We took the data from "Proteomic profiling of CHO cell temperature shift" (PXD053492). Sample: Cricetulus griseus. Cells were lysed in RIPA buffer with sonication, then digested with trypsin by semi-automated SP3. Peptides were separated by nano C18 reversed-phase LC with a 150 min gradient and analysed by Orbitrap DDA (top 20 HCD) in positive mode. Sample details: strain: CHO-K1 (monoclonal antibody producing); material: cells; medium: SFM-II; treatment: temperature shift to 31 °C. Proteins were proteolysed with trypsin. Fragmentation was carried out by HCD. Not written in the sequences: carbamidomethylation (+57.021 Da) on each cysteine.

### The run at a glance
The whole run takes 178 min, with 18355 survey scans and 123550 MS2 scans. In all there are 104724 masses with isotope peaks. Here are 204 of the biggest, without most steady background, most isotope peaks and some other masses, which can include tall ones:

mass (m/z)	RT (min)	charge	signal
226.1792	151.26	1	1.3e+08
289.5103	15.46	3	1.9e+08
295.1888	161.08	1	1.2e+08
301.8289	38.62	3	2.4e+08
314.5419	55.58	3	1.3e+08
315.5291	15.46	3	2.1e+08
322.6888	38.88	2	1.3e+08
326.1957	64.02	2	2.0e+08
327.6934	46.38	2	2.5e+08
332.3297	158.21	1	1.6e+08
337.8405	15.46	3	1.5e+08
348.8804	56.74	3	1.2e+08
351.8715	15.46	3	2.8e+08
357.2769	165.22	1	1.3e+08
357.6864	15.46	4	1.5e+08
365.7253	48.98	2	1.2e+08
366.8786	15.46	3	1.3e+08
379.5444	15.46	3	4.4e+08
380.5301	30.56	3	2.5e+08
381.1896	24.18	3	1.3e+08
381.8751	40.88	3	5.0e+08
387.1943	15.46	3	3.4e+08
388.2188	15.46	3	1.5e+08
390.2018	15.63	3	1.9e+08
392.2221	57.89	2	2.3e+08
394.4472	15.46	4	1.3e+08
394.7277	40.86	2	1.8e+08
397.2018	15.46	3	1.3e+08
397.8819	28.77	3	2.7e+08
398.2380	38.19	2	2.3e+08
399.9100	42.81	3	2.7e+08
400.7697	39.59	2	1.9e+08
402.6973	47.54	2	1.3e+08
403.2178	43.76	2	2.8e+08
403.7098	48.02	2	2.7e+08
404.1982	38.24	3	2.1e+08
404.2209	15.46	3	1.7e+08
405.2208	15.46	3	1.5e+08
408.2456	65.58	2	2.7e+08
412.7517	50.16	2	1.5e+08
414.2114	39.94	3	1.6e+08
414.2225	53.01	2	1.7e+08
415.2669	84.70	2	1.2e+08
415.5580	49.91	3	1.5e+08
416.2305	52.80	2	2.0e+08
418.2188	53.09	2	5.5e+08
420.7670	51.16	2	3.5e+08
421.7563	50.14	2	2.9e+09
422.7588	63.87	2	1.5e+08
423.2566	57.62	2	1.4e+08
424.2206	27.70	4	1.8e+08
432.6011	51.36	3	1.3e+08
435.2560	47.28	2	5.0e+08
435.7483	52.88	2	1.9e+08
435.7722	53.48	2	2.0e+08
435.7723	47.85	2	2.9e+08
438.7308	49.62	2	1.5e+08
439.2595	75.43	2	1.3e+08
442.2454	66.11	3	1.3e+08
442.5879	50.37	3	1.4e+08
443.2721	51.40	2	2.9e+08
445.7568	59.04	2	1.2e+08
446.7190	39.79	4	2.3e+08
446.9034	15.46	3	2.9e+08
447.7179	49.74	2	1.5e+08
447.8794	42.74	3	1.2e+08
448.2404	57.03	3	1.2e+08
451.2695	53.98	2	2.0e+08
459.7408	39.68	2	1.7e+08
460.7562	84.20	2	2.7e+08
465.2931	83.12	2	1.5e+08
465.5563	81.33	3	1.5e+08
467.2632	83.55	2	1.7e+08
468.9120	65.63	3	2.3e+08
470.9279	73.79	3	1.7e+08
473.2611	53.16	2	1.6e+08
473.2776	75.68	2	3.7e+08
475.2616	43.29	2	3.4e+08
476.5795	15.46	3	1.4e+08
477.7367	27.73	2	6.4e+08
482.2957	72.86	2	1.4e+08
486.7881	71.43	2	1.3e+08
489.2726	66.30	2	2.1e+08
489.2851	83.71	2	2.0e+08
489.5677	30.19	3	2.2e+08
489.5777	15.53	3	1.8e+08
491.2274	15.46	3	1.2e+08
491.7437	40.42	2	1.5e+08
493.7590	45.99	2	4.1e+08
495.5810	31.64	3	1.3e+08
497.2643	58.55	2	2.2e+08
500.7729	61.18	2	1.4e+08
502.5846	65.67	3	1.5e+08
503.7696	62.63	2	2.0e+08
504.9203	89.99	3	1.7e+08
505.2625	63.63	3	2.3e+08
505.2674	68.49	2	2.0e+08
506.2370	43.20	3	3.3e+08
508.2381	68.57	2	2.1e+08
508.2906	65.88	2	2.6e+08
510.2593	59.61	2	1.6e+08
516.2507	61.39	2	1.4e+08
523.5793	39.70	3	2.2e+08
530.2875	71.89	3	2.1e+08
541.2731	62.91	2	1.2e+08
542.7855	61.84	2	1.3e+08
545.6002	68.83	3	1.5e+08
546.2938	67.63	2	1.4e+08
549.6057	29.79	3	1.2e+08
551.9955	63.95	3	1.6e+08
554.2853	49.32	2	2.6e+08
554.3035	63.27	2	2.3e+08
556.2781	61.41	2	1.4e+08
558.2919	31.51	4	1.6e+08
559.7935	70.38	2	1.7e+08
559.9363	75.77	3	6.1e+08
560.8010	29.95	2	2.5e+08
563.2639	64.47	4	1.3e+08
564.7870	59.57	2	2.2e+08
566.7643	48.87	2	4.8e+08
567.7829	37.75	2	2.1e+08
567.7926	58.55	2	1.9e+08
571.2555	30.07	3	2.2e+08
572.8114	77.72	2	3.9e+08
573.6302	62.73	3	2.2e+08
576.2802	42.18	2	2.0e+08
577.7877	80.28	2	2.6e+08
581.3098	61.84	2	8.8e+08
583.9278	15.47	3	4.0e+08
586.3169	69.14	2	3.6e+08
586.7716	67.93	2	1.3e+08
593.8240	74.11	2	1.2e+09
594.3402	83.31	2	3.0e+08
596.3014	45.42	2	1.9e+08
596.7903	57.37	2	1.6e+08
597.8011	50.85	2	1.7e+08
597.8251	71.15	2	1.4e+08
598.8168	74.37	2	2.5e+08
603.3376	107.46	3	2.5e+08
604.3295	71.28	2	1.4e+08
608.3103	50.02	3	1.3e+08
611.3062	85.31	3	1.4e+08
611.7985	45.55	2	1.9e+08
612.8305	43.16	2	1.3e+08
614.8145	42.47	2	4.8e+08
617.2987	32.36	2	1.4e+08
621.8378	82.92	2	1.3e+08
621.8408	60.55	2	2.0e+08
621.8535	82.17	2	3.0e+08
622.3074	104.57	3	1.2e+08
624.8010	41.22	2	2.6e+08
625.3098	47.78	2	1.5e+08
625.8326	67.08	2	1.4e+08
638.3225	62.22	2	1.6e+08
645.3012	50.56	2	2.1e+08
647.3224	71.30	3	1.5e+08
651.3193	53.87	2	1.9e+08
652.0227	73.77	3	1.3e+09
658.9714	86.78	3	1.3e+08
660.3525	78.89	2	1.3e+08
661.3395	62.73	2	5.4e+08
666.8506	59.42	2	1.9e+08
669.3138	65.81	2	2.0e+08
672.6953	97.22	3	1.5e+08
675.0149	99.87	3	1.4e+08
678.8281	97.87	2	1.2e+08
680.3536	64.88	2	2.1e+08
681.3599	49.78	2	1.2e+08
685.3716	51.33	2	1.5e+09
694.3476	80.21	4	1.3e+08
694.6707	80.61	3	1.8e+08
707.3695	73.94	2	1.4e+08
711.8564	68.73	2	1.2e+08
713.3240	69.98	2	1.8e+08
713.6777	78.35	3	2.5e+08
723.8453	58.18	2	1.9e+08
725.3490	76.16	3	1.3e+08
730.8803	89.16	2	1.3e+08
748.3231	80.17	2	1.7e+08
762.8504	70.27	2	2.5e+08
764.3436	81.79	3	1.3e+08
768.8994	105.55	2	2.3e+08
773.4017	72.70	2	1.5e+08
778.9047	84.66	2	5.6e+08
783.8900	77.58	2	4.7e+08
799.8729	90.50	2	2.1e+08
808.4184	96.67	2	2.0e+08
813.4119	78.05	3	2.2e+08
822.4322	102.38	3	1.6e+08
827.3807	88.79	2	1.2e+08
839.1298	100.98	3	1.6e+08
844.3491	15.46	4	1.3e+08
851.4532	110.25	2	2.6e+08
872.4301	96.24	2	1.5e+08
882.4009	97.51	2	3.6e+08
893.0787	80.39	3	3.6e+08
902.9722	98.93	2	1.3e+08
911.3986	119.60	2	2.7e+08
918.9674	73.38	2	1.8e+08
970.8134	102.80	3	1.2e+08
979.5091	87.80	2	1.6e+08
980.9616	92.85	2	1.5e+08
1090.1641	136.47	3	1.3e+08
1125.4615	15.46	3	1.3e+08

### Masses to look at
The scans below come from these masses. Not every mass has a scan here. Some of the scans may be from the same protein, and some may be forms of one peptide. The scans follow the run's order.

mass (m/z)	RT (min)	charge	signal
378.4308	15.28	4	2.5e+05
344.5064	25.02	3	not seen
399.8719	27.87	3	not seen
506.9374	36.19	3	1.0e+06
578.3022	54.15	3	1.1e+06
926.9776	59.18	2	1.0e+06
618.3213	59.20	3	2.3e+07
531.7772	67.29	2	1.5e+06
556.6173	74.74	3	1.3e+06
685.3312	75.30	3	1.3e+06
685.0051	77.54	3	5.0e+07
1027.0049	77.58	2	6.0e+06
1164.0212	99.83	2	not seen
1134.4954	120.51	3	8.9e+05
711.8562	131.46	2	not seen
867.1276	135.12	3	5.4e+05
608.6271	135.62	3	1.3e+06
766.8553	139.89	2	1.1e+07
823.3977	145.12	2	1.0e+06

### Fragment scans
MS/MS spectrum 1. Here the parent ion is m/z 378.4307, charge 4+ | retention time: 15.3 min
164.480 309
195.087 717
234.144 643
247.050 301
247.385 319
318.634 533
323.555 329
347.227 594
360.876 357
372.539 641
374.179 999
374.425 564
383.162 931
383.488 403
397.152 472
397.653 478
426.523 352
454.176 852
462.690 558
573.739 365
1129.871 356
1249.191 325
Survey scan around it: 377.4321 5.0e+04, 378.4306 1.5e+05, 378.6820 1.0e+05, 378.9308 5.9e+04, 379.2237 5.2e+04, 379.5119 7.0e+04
Explained peaks:
b2: 195.087
y2: 234.144
y3: 347.227
precursor-NH3⁴⁺: 374.179
b7²⁺: 397.152
b7²⁺+i: 397.653
b11³⁺: 426.523
b8²⁺: 454.176
b10-H2O²⁺: 573.739
Putative peptide: HGTCAHENKELSK
How sure: 90%
Runners-up: n/a
From: Palmitoyltransferase (H671_3g11127, A0A061I683)

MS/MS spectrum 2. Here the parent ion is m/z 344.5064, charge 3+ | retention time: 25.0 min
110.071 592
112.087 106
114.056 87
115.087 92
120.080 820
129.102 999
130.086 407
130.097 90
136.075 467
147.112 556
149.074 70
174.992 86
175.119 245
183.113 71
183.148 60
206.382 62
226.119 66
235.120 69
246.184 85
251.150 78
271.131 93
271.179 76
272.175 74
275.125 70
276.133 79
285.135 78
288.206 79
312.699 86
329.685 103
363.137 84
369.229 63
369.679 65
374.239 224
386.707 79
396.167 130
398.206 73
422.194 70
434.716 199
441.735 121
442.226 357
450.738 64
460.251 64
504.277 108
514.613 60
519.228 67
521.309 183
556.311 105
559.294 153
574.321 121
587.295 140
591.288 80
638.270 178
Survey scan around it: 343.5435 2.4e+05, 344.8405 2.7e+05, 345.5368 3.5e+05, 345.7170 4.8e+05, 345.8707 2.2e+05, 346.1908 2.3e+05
Explained peaks:
H immonium: 110.071
F immonium: 120.080
y1-H2O: 129.102
y1-NH3: 130.086
y1: 147.112
y2: 246.184
internal FGA: 276.133
internal HF: 285.135
y6²⁺: 329.685
y4: 374.239
y7²⁺: 386.707
y8-NH3²⁺: 442.226
y8²⁺: 450.738
y5-NH3: 504.277
y5: 521.309
Putative peptide: MQNHFGAVK
How sure: 99%
Runners-up: n/a
From: Nuclear pore complex protein Nup54 (Nup54, A0A9J7F048)

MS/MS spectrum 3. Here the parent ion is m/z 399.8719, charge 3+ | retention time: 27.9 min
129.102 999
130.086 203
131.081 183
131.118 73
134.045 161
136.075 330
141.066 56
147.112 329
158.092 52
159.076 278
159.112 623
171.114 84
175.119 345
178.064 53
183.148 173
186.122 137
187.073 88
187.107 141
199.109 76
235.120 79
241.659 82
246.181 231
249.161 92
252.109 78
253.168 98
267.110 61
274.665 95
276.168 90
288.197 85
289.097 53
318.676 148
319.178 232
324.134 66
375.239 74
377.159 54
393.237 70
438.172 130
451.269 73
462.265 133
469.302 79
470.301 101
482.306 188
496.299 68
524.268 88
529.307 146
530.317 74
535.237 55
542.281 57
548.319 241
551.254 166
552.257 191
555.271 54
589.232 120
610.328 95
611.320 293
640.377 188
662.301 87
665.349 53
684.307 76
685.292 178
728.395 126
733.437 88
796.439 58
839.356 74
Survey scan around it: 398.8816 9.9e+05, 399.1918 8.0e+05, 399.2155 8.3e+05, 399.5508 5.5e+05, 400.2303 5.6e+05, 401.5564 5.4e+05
Explained peaks:
y1-H2O: 129.102
y1-NH3: 130.086
y1: 147.112
y2: 246.181
y6-H2O: 665.349
y7: 796.439
Putative peptide: LCQLNHADVK
How sure: 90%
Runners-up: n/a
From: NAD-capped RNA hydrolase NUDT12 (A0A8C2LJW4)

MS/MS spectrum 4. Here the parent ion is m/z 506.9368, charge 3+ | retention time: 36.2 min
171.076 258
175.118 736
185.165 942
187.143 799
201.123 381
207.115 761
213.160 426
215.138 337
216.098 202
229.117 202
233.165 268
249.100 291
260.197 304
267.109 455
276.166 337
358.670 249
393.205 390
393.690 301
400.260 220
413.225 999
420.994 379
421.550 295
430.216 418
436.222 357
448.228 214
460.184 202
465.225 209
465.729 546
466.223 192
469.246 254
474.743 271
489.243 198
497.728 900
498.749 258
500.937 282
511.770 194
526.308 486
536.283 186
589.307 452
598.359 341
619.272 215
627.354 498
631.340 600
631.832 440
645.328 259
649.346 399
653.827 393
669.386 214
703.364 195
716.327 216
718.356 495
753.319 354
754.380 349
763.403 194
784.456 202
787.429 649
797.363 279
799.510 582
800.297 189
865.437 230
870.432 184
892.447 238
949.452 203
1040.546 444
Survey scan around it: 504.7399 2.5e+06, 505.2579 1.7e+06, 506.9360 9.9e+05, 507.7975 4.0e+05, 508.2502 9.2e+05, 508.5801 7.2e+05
Explained peaks:
y1: 175.118
a2: 185.165
y3²⁺: 207.115
b2: 213.160
y2: 276.166
y10³⁺: 393.205
y3: 413.225
y11³⁺: 436.222
y12³⁺: 469.246
precursor-H2O³⁺: 500.937
y9-H2O²⁺: 511.770
y4: 526.308
b5: 536.283
y10²⁺: 589.307
y5: 627.354
y11²⁺: 653.827
y12²⁺: 703.364
b7: 763.403
y7: 870.432
b8: 892.447
y9: 1040.546
Putative peptide: LVEHGLNETIHTR
How sure: 99%
Runners-up: n/a
From: Nuclear pore complex protein Nup54 (Nup54, A0A9J7F048)

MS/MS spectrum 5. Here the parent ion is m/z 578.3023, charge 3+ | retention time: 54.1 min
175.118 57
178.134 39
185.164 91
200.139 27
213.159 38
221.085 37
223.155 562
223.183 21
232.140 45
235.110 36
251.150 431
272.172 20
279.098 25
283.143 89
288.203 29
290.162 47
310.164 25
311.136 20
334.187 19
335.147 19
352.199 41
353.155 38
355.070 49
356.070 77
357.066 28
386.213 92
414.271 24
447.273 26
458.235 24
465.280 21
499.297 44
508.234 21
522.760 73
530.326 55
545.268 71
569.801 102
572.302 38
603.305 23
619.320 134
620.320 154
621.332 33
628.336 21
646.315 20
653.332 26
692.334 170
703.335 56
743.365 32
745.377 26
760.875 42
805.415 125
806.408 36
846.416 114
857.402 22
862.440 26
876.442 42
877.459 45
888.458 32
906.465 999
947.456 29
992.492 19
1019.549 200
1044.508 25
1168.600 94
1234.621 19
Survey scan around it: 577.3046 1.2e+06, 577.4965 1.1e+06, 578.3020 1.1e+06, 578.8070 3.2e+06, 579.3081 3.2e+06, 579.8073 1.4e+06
Explained peaks:
y1: 175.118
a2: 185.164
b2: 213.159
y3: 386.213
y4: 499.297
precursor-H2O³⁺: 572.302
y5: 628.336
y11²⁺: 653.332
y6: 743.365
y13²⁺: 760.875
y7: 857.402
y10: 1168.600
Putative peptide: VLSQHPTINDELPNR
How sure: 90%
Runners-up: n/a
From: Flavin-containing monooxygenase 5 (Fmo5, G3HP87)

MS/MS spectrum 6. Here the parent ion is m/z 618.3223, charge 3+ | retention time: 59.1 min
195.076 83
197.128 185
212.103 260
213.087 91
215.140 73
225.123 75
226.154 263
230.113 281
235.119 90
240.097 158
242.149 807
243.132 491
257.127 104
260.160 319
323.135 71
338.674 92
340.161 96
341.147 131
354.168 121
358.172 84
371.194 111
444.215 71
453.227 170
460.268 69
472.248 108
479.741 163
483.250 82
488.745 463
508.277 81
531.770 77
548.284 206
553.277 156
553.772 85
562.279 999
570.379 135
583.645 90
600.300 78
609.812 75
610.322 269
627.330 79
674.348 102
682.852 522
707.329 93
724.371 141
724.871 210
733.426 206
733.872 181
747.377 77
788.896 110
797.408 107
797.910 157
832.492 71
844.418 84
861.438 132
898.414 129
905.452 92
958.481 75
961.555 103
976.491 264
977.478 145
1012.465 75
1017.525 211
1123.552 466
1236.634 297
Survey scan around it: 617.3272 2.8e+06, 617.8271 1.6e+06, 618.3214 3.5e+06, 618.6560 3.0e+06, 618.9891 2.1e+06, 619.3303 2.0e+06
Explained peaks:
internal QT-H2O: 212.103
b2: 226.154
internal QT: 230.113
internal PH: 235.119
y2-H2O: 242.149
y2-NH3: 243.132
internal QQ: 257.127
y2: 260.160
b6²⁺: 338.674
internal QTQ-H2O: 340.161
internal QTQ: 358.172
y3-NH3: 371.194
b9-H2O²⁺: 444.215
b9²⁺: 453.227
b4: 460.268
y4-NH3: 472.248
b10-H2O²⁺: 479.741
b10²⁺: 488.745
b11-H2O²⁺: 553.277
b11-NH3²⁺: 553.772
b11²⁺: 562.279
y5-NH3: 600.300
b12-H2O²⁺: 609.812
b13-NH3²⁺: 674.348
b13²⁺: 682.852
b14-H2O²⁺: 724.371
b14-NH3²⁺: 724.871
b7: 747.377
b15-NH3²⁺: 788.896
b15²⁺: 797.408
b15²⁺+i: 797.910
b16²⁺: 861.438
b9: 905.452
b10-H2O: 958.481
b10: 976.491
b11: 1123.552
b12: 1236.634
Putative peptide: PKPHSEAGTAFIQTQQL
How sure: 99%
Runners-up: n/a
From: Pyruvate kinase (Pkm, A0A9J7K853)

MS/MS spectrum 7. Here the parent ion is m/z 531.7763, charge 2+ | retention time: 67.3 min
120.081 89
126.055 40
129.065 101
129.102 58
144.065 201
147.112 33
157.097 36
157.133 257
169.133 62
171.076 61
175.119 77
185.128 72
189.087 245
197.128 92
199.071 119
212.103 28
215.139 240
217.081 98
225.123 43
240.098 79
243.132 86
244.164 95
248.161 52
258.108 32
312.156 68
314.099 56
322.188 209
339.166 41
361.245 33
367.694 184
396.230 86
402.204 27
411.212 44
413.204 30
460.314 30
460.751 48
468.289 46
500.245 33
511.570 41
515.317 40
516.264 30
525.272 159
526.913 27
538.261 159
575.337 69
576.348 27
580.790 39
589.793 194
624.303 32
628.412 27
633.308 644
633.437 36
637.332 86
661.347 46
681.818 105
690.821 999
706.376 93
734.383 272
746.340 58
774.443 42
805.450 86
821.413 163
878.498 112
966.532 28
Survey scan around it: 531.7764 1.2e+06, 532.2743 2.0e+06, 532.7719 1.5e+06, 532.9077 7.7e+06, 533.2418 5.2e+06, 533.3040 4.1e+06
Explained peaks:
y1-H2O: 129.102
y1: 147.112
b2-H2O: 240.098
y2: 248.161
b2: 258.108
b3-H2O: 339.166
y3: 361.245
y4: 460.314
y5: 575.337
y6: 706.376
y7: 805.450
Putative peptide: EQVMDVLTK
How sure: 90%
Runners-up: n/a
From: NAD-capped RNA hydrolase NUDT12 (A0A8C2LJW4)

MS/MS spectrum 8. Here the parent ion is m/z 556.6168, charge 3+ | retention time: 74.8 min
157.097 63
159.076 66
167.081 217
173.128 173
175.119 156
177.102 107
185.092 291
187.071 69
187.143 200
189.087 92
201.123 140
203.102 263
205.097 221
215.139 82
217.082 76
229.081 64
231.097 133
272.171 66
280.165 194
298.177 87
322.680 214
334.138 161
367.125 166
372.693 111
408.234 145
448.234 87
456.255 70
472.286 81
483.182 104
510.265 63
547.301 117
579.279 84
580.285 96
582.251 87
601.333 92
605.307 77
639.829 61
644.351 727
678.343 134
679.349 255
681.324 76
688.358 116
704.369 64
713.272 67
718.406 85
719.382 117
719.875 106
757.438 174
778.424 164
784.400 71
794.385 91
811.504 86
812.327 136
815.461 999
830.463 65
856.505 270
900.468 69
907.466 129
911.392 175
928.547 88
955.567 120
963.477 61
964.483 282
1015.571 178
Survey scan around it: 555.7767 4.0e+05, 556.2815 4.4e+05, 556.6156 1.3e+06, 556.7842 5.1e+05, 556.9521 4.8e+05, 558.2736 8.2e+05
Explained peaks:
y1: 175.119
a2: 203.102
b2: 231.097
y5²⁺: 322.680
y3: 448.234
internal DTEH: 483.182
y4: 547.301
y5: 644.351
b6: 713.272
y12²⁺: 719.382
y6: 757.438
y7: 856.505
y8: 955.567
Putative peptide: TEDTEHVVIPVCLR
How sure: 99%
Runners-up: n/a
From: Ubiquitin carboxyl-terminal hydrolase (Usp15, A0A061IRA2)

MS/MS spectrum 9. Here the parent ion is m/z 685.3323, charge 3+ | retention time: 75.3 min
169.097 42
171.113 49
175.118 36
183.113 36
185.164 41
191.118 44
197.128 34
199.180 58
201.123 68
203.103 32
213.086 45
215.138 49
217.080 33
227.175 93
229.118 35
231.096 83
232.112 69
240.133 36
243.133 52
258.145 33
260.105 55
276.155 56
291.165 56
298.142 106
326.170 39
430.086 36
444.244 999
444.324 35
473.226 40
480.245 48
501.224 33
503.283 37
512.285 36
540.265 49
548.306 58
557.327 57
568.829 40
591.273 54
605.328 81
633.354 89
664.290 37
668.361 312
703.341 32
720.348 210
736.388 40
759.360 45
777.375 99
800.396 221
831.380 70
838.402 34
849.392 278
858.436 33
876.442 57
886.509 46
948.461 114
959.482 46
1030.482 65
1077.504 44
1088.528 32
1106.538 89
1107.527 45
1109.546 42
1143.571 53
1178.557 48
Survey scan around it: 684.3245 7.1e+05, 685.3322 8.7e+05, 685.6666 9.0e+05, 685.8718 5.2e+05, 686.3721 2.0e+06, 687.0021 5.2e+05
Explained peaks:
b2-H2O: 240.133
b2: 258.145
y3: 291.165
b3-NH3: 298.142
b9-H2O²⁺: 480.245
b5: 501.224
y6: 548.306
y7: 605.328
b6: 664.290
y8: 720.348
b7-H2O: 759.360
b7: 777.375
y9-H2O: 831.380
y9: 849.392
b8-H2O: 858.436
b8: 876.442
y10: 948.461
b9-H2O: 959.482
y11: 1077.504
b10-H2O: 1088.528
b10: 1106.538
y12: 1178.557
Putative peptide: EKGADYLVTEVEN(deam)GGSLGSK
How sure: 99%
Runners-up: n/a
From: Pyruvate kinase (Pkm, A0A9J7K853)

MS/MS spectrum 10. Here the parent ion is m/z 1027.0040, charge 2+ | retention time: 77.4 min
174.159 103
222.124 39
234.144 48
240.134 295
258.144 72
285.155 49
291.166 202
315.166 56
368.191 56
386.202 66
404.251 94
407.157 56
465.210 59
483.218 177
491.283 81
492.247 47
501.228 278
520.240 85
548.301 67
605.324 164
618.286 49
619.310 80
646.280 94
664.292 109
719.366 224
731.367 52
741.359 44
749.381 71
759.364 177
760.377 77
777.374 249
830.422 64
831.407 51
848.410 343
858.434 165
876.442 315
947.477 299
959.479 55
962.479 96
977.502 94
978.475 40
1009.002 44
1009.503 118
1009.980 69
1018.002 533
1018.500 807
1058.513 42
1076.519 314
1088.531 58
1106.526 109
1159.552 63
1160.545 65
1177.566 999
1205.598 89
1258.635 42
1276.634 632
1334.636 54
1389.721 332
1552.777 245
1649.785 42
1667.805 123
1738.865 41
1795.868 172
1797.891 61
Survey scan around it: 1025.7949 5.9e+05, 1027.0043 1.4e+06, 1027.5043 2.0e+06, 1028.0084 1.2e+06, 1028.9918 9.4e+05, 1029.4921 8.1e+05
Relative to scan 9, the neutral mass is about 0.98 Da lighter. Shared peaks include scan 9's b5, b6, b7, b8, b10, y3, y6 and y7. Moved by the same mass: scan 9's y8 to 719.366, y9 to 848.410, y10 to 947.477, y11 to 1076.519, y12 to 1177.566.
Explained peaks:
y2: 234.144
b2-H2O: 240.134
b2: 258.144
y3: 291.166
b3: 315.166
b4-H2O: 368.191
b4: 386.202
y4: 404.251
internal GADY: 407.157
b5-H2O: 483.218
y5: 491.283
b5: 501.228
y6: 548.301
y7: 605.324
b6-H2O: 646.280
b6: 664.292
y8: 719.366
a7: 749.381
b7-H2O: 759.364
b7: 777.374
y9: 848.410
b8-H2O: 858.434
b8: 876.442
y10: 947.477
b9-H2O: 959.479
y19²⁺: 962.479
precursor-H2O²⁺: 1018.002
precursor-NH3²⁺: 1018.500
y11-H2O: 1058.513
y11: 1076.519
b10-H2O: 1088.531
b10: 1106.526
y12-H2O: 1159.552
y12-NH3: 1160.545
y12: 1177.566
b11: 1205.598
y13-H2O: 1258.635
y13: 1276.634
b12: 1334.636
y14: 1389.721
y15: 1552.777
y16: 1667.805
y18: 1795.868
Putative peptide: EKGADYLVTEVENGGSLGSK
How sure: 99%
Runners-up: n/a
From: Pyruvate kinase (Pkm, A0A9J7K853)

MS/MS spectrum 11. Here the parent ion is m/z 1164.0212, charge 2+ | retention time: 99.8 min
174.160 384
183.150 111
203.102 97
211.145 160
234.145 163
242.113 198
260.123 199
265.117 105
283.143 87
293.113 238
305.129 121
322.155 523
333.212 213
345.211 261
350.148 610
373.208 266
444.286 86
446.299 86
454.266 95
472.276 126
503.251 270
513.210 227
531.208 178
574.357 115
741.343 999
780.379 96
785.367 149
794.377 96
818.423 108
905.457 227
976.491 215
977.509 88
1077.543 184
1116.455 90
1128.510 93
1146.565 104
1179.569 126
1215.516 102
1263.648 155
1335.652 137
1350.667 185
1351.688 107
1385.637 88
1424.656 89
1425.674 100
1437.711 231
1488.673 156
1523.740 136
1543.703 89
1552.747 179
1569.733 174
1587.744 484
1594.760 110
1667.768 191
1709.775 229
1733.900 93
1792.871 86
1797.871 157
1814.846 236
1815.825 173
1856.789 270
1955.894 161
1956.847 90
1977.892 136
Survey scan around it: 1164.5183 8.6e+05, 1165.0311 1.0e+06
Explained peaks:
y2: 234.145
internal STA-H2O: 242.113
internal STA: 260.123
a2: 322.155
y3: 333.212
b2: 350.148
y4: 446.299
b3: 513.210
y5: 574.357
y7: 818.423
y8: 905.457
y9: 976.491
y10: 1077.543
y11-H2O: 1146.565
y12: 1263.648
y13: 1350.667
y14: 1437.711
y15: 1552.747
y16: 1667.768
y17: 1814.846
y18: 1977.892
Putative peptide: WYYFDDSSVSTASEDQIVSK
How sure: 99%
Runners-up: n/a
From: Ubiquitin carboxyl-terminal hydrolase (Usp15, A0A061IRA2)

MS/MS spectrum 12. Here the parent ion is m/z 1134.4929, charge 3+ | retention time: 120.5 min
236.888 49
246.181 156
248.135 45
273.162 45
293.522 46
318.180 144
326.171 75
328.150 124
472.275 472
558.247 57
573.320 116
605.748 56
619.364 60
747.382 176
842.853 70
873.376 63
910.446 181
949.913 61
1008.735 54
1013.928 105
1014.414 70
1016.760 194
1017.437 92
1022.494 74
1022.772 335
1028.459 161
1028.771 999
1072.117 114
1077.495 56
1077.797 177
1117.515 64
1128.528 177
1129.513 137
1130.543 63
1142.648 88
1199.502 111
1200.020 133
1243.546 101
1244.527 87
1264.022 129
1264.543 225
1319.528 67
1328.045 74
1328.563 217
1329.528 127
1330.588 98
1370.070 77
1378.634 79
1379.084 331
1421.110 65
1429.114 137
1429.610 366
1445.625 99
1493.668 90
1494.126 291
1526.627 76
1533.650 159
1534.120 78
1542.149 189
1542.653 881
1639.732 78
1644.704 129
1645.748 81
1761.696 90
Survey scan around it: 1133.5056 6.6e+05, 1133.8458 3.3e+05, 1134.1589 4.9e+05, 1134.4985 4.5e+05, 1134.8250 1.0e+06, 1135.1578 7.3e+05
Explained peaks: -
Putative peptide: no confident match

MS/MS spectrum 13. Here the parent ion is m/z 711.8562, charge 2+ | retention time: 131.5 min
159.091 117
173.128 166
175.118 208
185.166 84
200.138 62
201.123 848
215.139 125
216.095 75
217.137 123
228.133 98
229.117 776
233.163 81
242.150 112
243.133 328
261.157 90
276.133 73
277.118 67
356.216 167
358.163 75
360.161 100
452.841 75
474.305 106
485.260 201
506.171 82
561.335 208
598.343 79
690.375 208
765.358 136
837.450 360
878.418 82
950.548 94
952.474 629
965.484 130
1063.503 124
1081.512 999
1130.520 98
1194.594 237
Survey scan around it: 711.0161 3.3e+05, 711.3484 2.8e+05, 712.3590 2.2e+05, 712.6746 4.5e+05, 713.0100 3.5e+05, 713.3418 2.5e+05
Explained peaks:
y1: 175.118
a2: 201.123
internal IE-CO: 215.139
b2: 229.117
internal IE: 243.133
internal FE: 277.118
internal LIE: 356.216
y4: 474.305
y5: 561.335
y6: 690.375
y7: 837.450
y8: 952.474
y9-H2O: 1063.503
y9: 1081.512
y10: 1194.594
Putative peptide: DLIEDFESSLVR
How sure: 99%
Runners-up: n/a
From: Methionine synthase reductase (Mtrr, A0A8C2M928)

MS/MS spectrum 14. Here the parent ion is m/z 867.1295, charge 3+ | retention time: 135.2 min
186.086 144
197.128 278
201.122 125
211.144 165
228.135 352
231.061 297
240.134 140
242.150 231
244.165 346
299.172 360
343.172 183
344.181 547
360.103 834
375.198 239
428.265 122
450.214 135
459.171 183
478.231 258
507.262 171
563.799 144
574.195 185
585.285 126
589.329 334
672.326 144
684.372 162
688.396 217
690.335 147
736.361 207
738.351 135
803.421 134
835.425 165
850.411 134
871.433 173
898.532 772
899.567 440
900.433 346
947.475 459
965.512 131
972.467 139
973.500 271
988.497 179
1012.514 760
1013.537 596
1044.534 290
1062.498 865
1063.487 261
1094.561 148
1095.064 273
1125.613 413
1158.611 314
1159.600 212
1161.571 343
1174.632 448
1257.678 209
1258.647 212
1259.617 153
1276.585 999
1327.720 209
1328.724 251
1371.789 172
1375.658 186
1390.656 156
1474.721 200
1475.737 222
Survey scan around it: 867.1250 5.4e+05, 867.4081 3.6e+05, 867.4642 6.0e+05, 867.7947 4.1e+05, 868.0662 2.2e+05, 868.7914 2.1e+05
Explained peaks:
internal LGG: 228.135
y4: 375.198
b8²⁺: 450.214
y6: 589.329
y7: 688.396
b7: 736.361
y9: 898.532
b9: 1012.514
y13: 1327.720
y13+i: 1328.724
b13: 1474.721
Putative peptide: ESHPATIYILFSDLNPLVTLGGNK
How sure: 90%
Runners-up: n/a
From: NAD-capped RNA hydrolase NUDT12 (A0A8C2LJW4)

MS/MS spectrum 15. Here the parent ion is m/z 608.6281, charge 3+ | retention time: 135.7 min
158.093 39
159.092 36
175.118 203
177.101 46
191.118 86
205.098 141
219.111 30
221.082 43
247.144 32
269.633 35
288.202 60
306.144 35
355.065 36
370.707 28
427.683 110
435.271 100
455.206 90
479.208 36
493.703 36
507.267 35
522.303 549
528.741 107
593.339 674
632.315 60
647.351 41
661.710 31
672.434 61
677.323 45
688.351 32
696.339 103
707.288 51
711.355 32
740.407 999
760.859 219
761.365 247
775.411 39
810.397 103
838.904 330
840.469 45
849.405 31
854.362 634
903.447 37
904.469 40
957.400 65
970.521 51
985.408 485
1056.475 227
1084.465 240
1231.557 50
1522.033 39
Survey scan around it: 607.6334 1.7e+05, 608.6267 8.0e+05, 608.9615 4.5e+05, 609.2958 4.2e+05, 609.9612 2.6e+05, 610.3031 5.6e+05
Explained peaks:
y1-NH3: 158.093
y1: 175.118
a2: 177.101
internal FA-CO: 191.118
b2: 205.098
internal FA: 219.111
internal VF: 247.144
y2: 288.202
internal FAS: 306.144
y6²⁺: 370.707
y3: 435.271
y4: 522.303
y5: 593.339
y11²⁺: 632.315
y12²⁺: 696.339
y6: 740.407
y13²⁺: 760.859
y13²⁺+i: 761.365
y14²⁺: 810.397
y15²⁺: 838.904
b8: 854.362
y8: 970.521
b9: 985.408
a10: 1056.475
b10: 1084.465
Putative peptide: FGVEQGVDMVFASFIR with a sodium ion in place of a proton (+21.982 Da) (unlocalised)
How sure: 90%
Runners-up: n/a
From: Pyruvate kinase (Pkm, A0A9J7K853)

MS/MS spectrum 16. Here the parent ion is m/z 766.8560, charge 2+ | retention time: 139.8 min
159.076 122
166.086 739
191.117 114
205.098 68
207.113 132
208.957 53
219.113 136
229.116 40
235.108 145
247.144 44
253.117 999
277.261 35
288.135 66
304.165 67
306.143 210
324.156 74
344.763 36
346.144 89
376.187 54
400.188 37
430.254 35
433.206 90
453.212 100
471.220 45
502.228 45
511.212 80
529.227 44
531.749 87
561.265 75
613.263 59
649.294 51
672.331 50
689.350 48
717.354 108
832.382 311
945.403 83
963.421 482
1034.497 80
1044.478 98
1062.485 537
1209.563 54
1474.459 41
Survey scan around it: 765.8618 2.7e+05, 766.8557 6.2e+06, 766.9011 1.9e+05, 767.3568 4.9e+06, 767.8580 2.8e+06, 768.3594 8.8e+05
Explained peaks:
internal AS: 159.076
y1: 166.086
internal FA-CO: 191.117
b2: 205.098
internal FA: 219.113
internal VE: 229.116
y2-H2O: 235.108
internal VF: 247.144
y2: 253.117
b3: 304.165
y3-H2O: 306.143
y3: 324.156
internal VDM: 346.144
b4: 433.206
y4-H2O: 453.212
y4: 471.220
b5: 561.265
b7: 717.354
b8: 832.382
b9-H2O: 945.403
b9: 963.421
a10: 1034.497
b10-H2O: 1044.478
b10: 1062.485
b11: 1209.563
Putative peptide: FGVEQGVDMVFASF
How sure: 99%
Runners-up: n/a
From: Pyruvate kinase (Pkm, A0A9J7K853)

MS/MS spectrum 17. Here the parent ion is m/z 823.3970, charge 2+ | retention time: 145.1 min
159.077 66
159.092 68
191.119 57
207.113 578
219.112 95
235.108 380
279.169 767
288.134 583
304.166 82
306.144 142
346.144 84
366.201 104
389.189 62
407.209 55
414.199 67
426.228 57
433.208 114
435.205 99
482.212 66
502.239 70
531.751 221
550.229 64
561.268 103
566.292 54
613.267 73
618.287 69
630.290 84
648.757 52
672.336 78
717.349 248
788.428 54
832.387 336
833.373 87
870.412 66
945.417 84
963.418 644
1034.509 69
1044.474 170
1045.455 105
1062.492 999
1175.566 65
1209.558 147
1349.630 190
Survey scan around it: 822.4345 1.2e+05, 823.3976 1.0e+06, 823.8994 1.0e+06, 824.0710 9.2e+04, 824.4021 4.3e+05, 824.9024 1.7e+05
Relative to scan 16, this peptide measures about 113.08 Da heavier. Shared peaks include that scan's b3, b4, b5, b7, b8, b9, b10 and b11. Moved by the same mass: scan 16's y1 to 279.169 (y2 here), y2 to 366.201 (y3 here).
Explained peaks:
internal AS: 159.077
internal FA-CO: 191.119
internal SF-CO: 207.113
internal FA: 219.112
internal SF: 235.108
y2: 279.169
internal FAS-H2O: 288.134
b3: 304.166
internal FAS: 306.144
internal VDM: 346.144
y3: 366.201
internal GVEQ: 414.199
b4: 433.208
b5: 561.268
y5-H2O: 566.292
b6: 618.287
b7: 717.349
b8: 832.387
b9-H2O: 945.417
b9: 963.418
b10-H2O: 1044.474
b10-NH3: 1045.455
b10: 1062.492
b11: 1209.558
b13-H2O: 1349.630
Putative peptide: FGVEQGVDMVFASFI
How sure: 99%
Runners-up: n/a
From: Pyruvate kinase (Pkm, A0A9J7K853)

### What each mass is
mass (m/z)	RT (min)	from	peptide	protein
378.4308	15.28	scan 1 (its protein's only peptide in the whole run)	HGTCAHENKELSK	Palmitoyltransferase (A0A061I683) (rests on one peptide)
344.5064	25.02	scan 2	MQNHFGAVK	Nup54
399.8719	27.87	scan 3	LCQLNHADVK	NAD-capped RNA hydrolase NUDT12 (A0A8C2LJW4)
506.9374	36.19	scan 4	LVEHGLNETIHTR	Nup54
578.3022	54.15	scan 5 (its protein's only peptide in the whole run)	VLSQHPTINDELPNR	Fmo5 (rests on one peptide)
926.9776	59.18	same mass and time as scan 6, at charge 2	PKPHSEAGTAFIQTQQL	Pkm
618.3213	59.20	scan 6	PKPHSEAGTAFIQTQQL	Pkm
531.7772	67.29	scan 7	EQVMDVLTK	NAD-capped RNA hydrolase NUDT12 (A0A8C2LJW4)
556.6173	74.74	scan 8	TEDTEHVVIPVCLR	Usp15
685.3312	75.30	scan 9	EKGADYLVTEVEN(deam)GGSLGSK	Pkm
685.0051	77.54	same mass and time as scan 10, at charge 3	EKGADYLVTEVENGGSLGSK	Pkm
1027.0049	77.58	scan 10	EKGADYLVTEVENGGSLGSK	Pkm
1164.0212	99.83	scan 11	WYYFDDSSVSTASEDQIVSK	Usp15
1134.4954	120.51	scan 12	no label	-
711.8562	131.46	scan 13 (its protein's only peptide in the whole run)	DLIEDFESSLVR	Mtrr (rests on one peptide)
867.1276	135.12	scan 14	ESHPATIYILFSDLNPLVTLGGNK	NAD-capped RNA hydrolase NUDT12 (A0A8C2LJW4)
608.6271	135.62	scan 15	FGVEQGVDMVFASFIR and a sodium ion in place of a proton (+21.982 Da), position not fixed by the fragments	Pkm
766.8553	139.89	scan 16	FGVEQGVDMVFASF	Pkm
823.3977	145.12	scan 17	FGVEQGVDMVFASFI	Pkm

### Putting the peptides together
- Scans 2 and 4: 2 peptides of Nuclear pore complex protein Nup54 (Nup54, A0A9J7F048). These scans cover residues 496-504 and 546-558 of its 563 residues.
- Scans 3, 7 and 14: 3 peptides of NAD-capped RNA hydrolase NUDT12 (A0A8C2LJW4). These scans cover residues 143-166, 176-185 and 425-433 of its 470 residues.
- Scans 6, 9, 10, 15, 16 and 17: 5 peptides of Pyruvate kinase (Pkm, A0A9J7K853). These scans cover residues 62-78, 247-266 and 291-306 of its 591 residues.
- Scans 8 and 11: 2 peptides of Ubiquitin carboxyl-terminal hydrolase (Usp15, A0A061IRA2). These scans cover residues 559-572 and 904-923 of its 981 residues.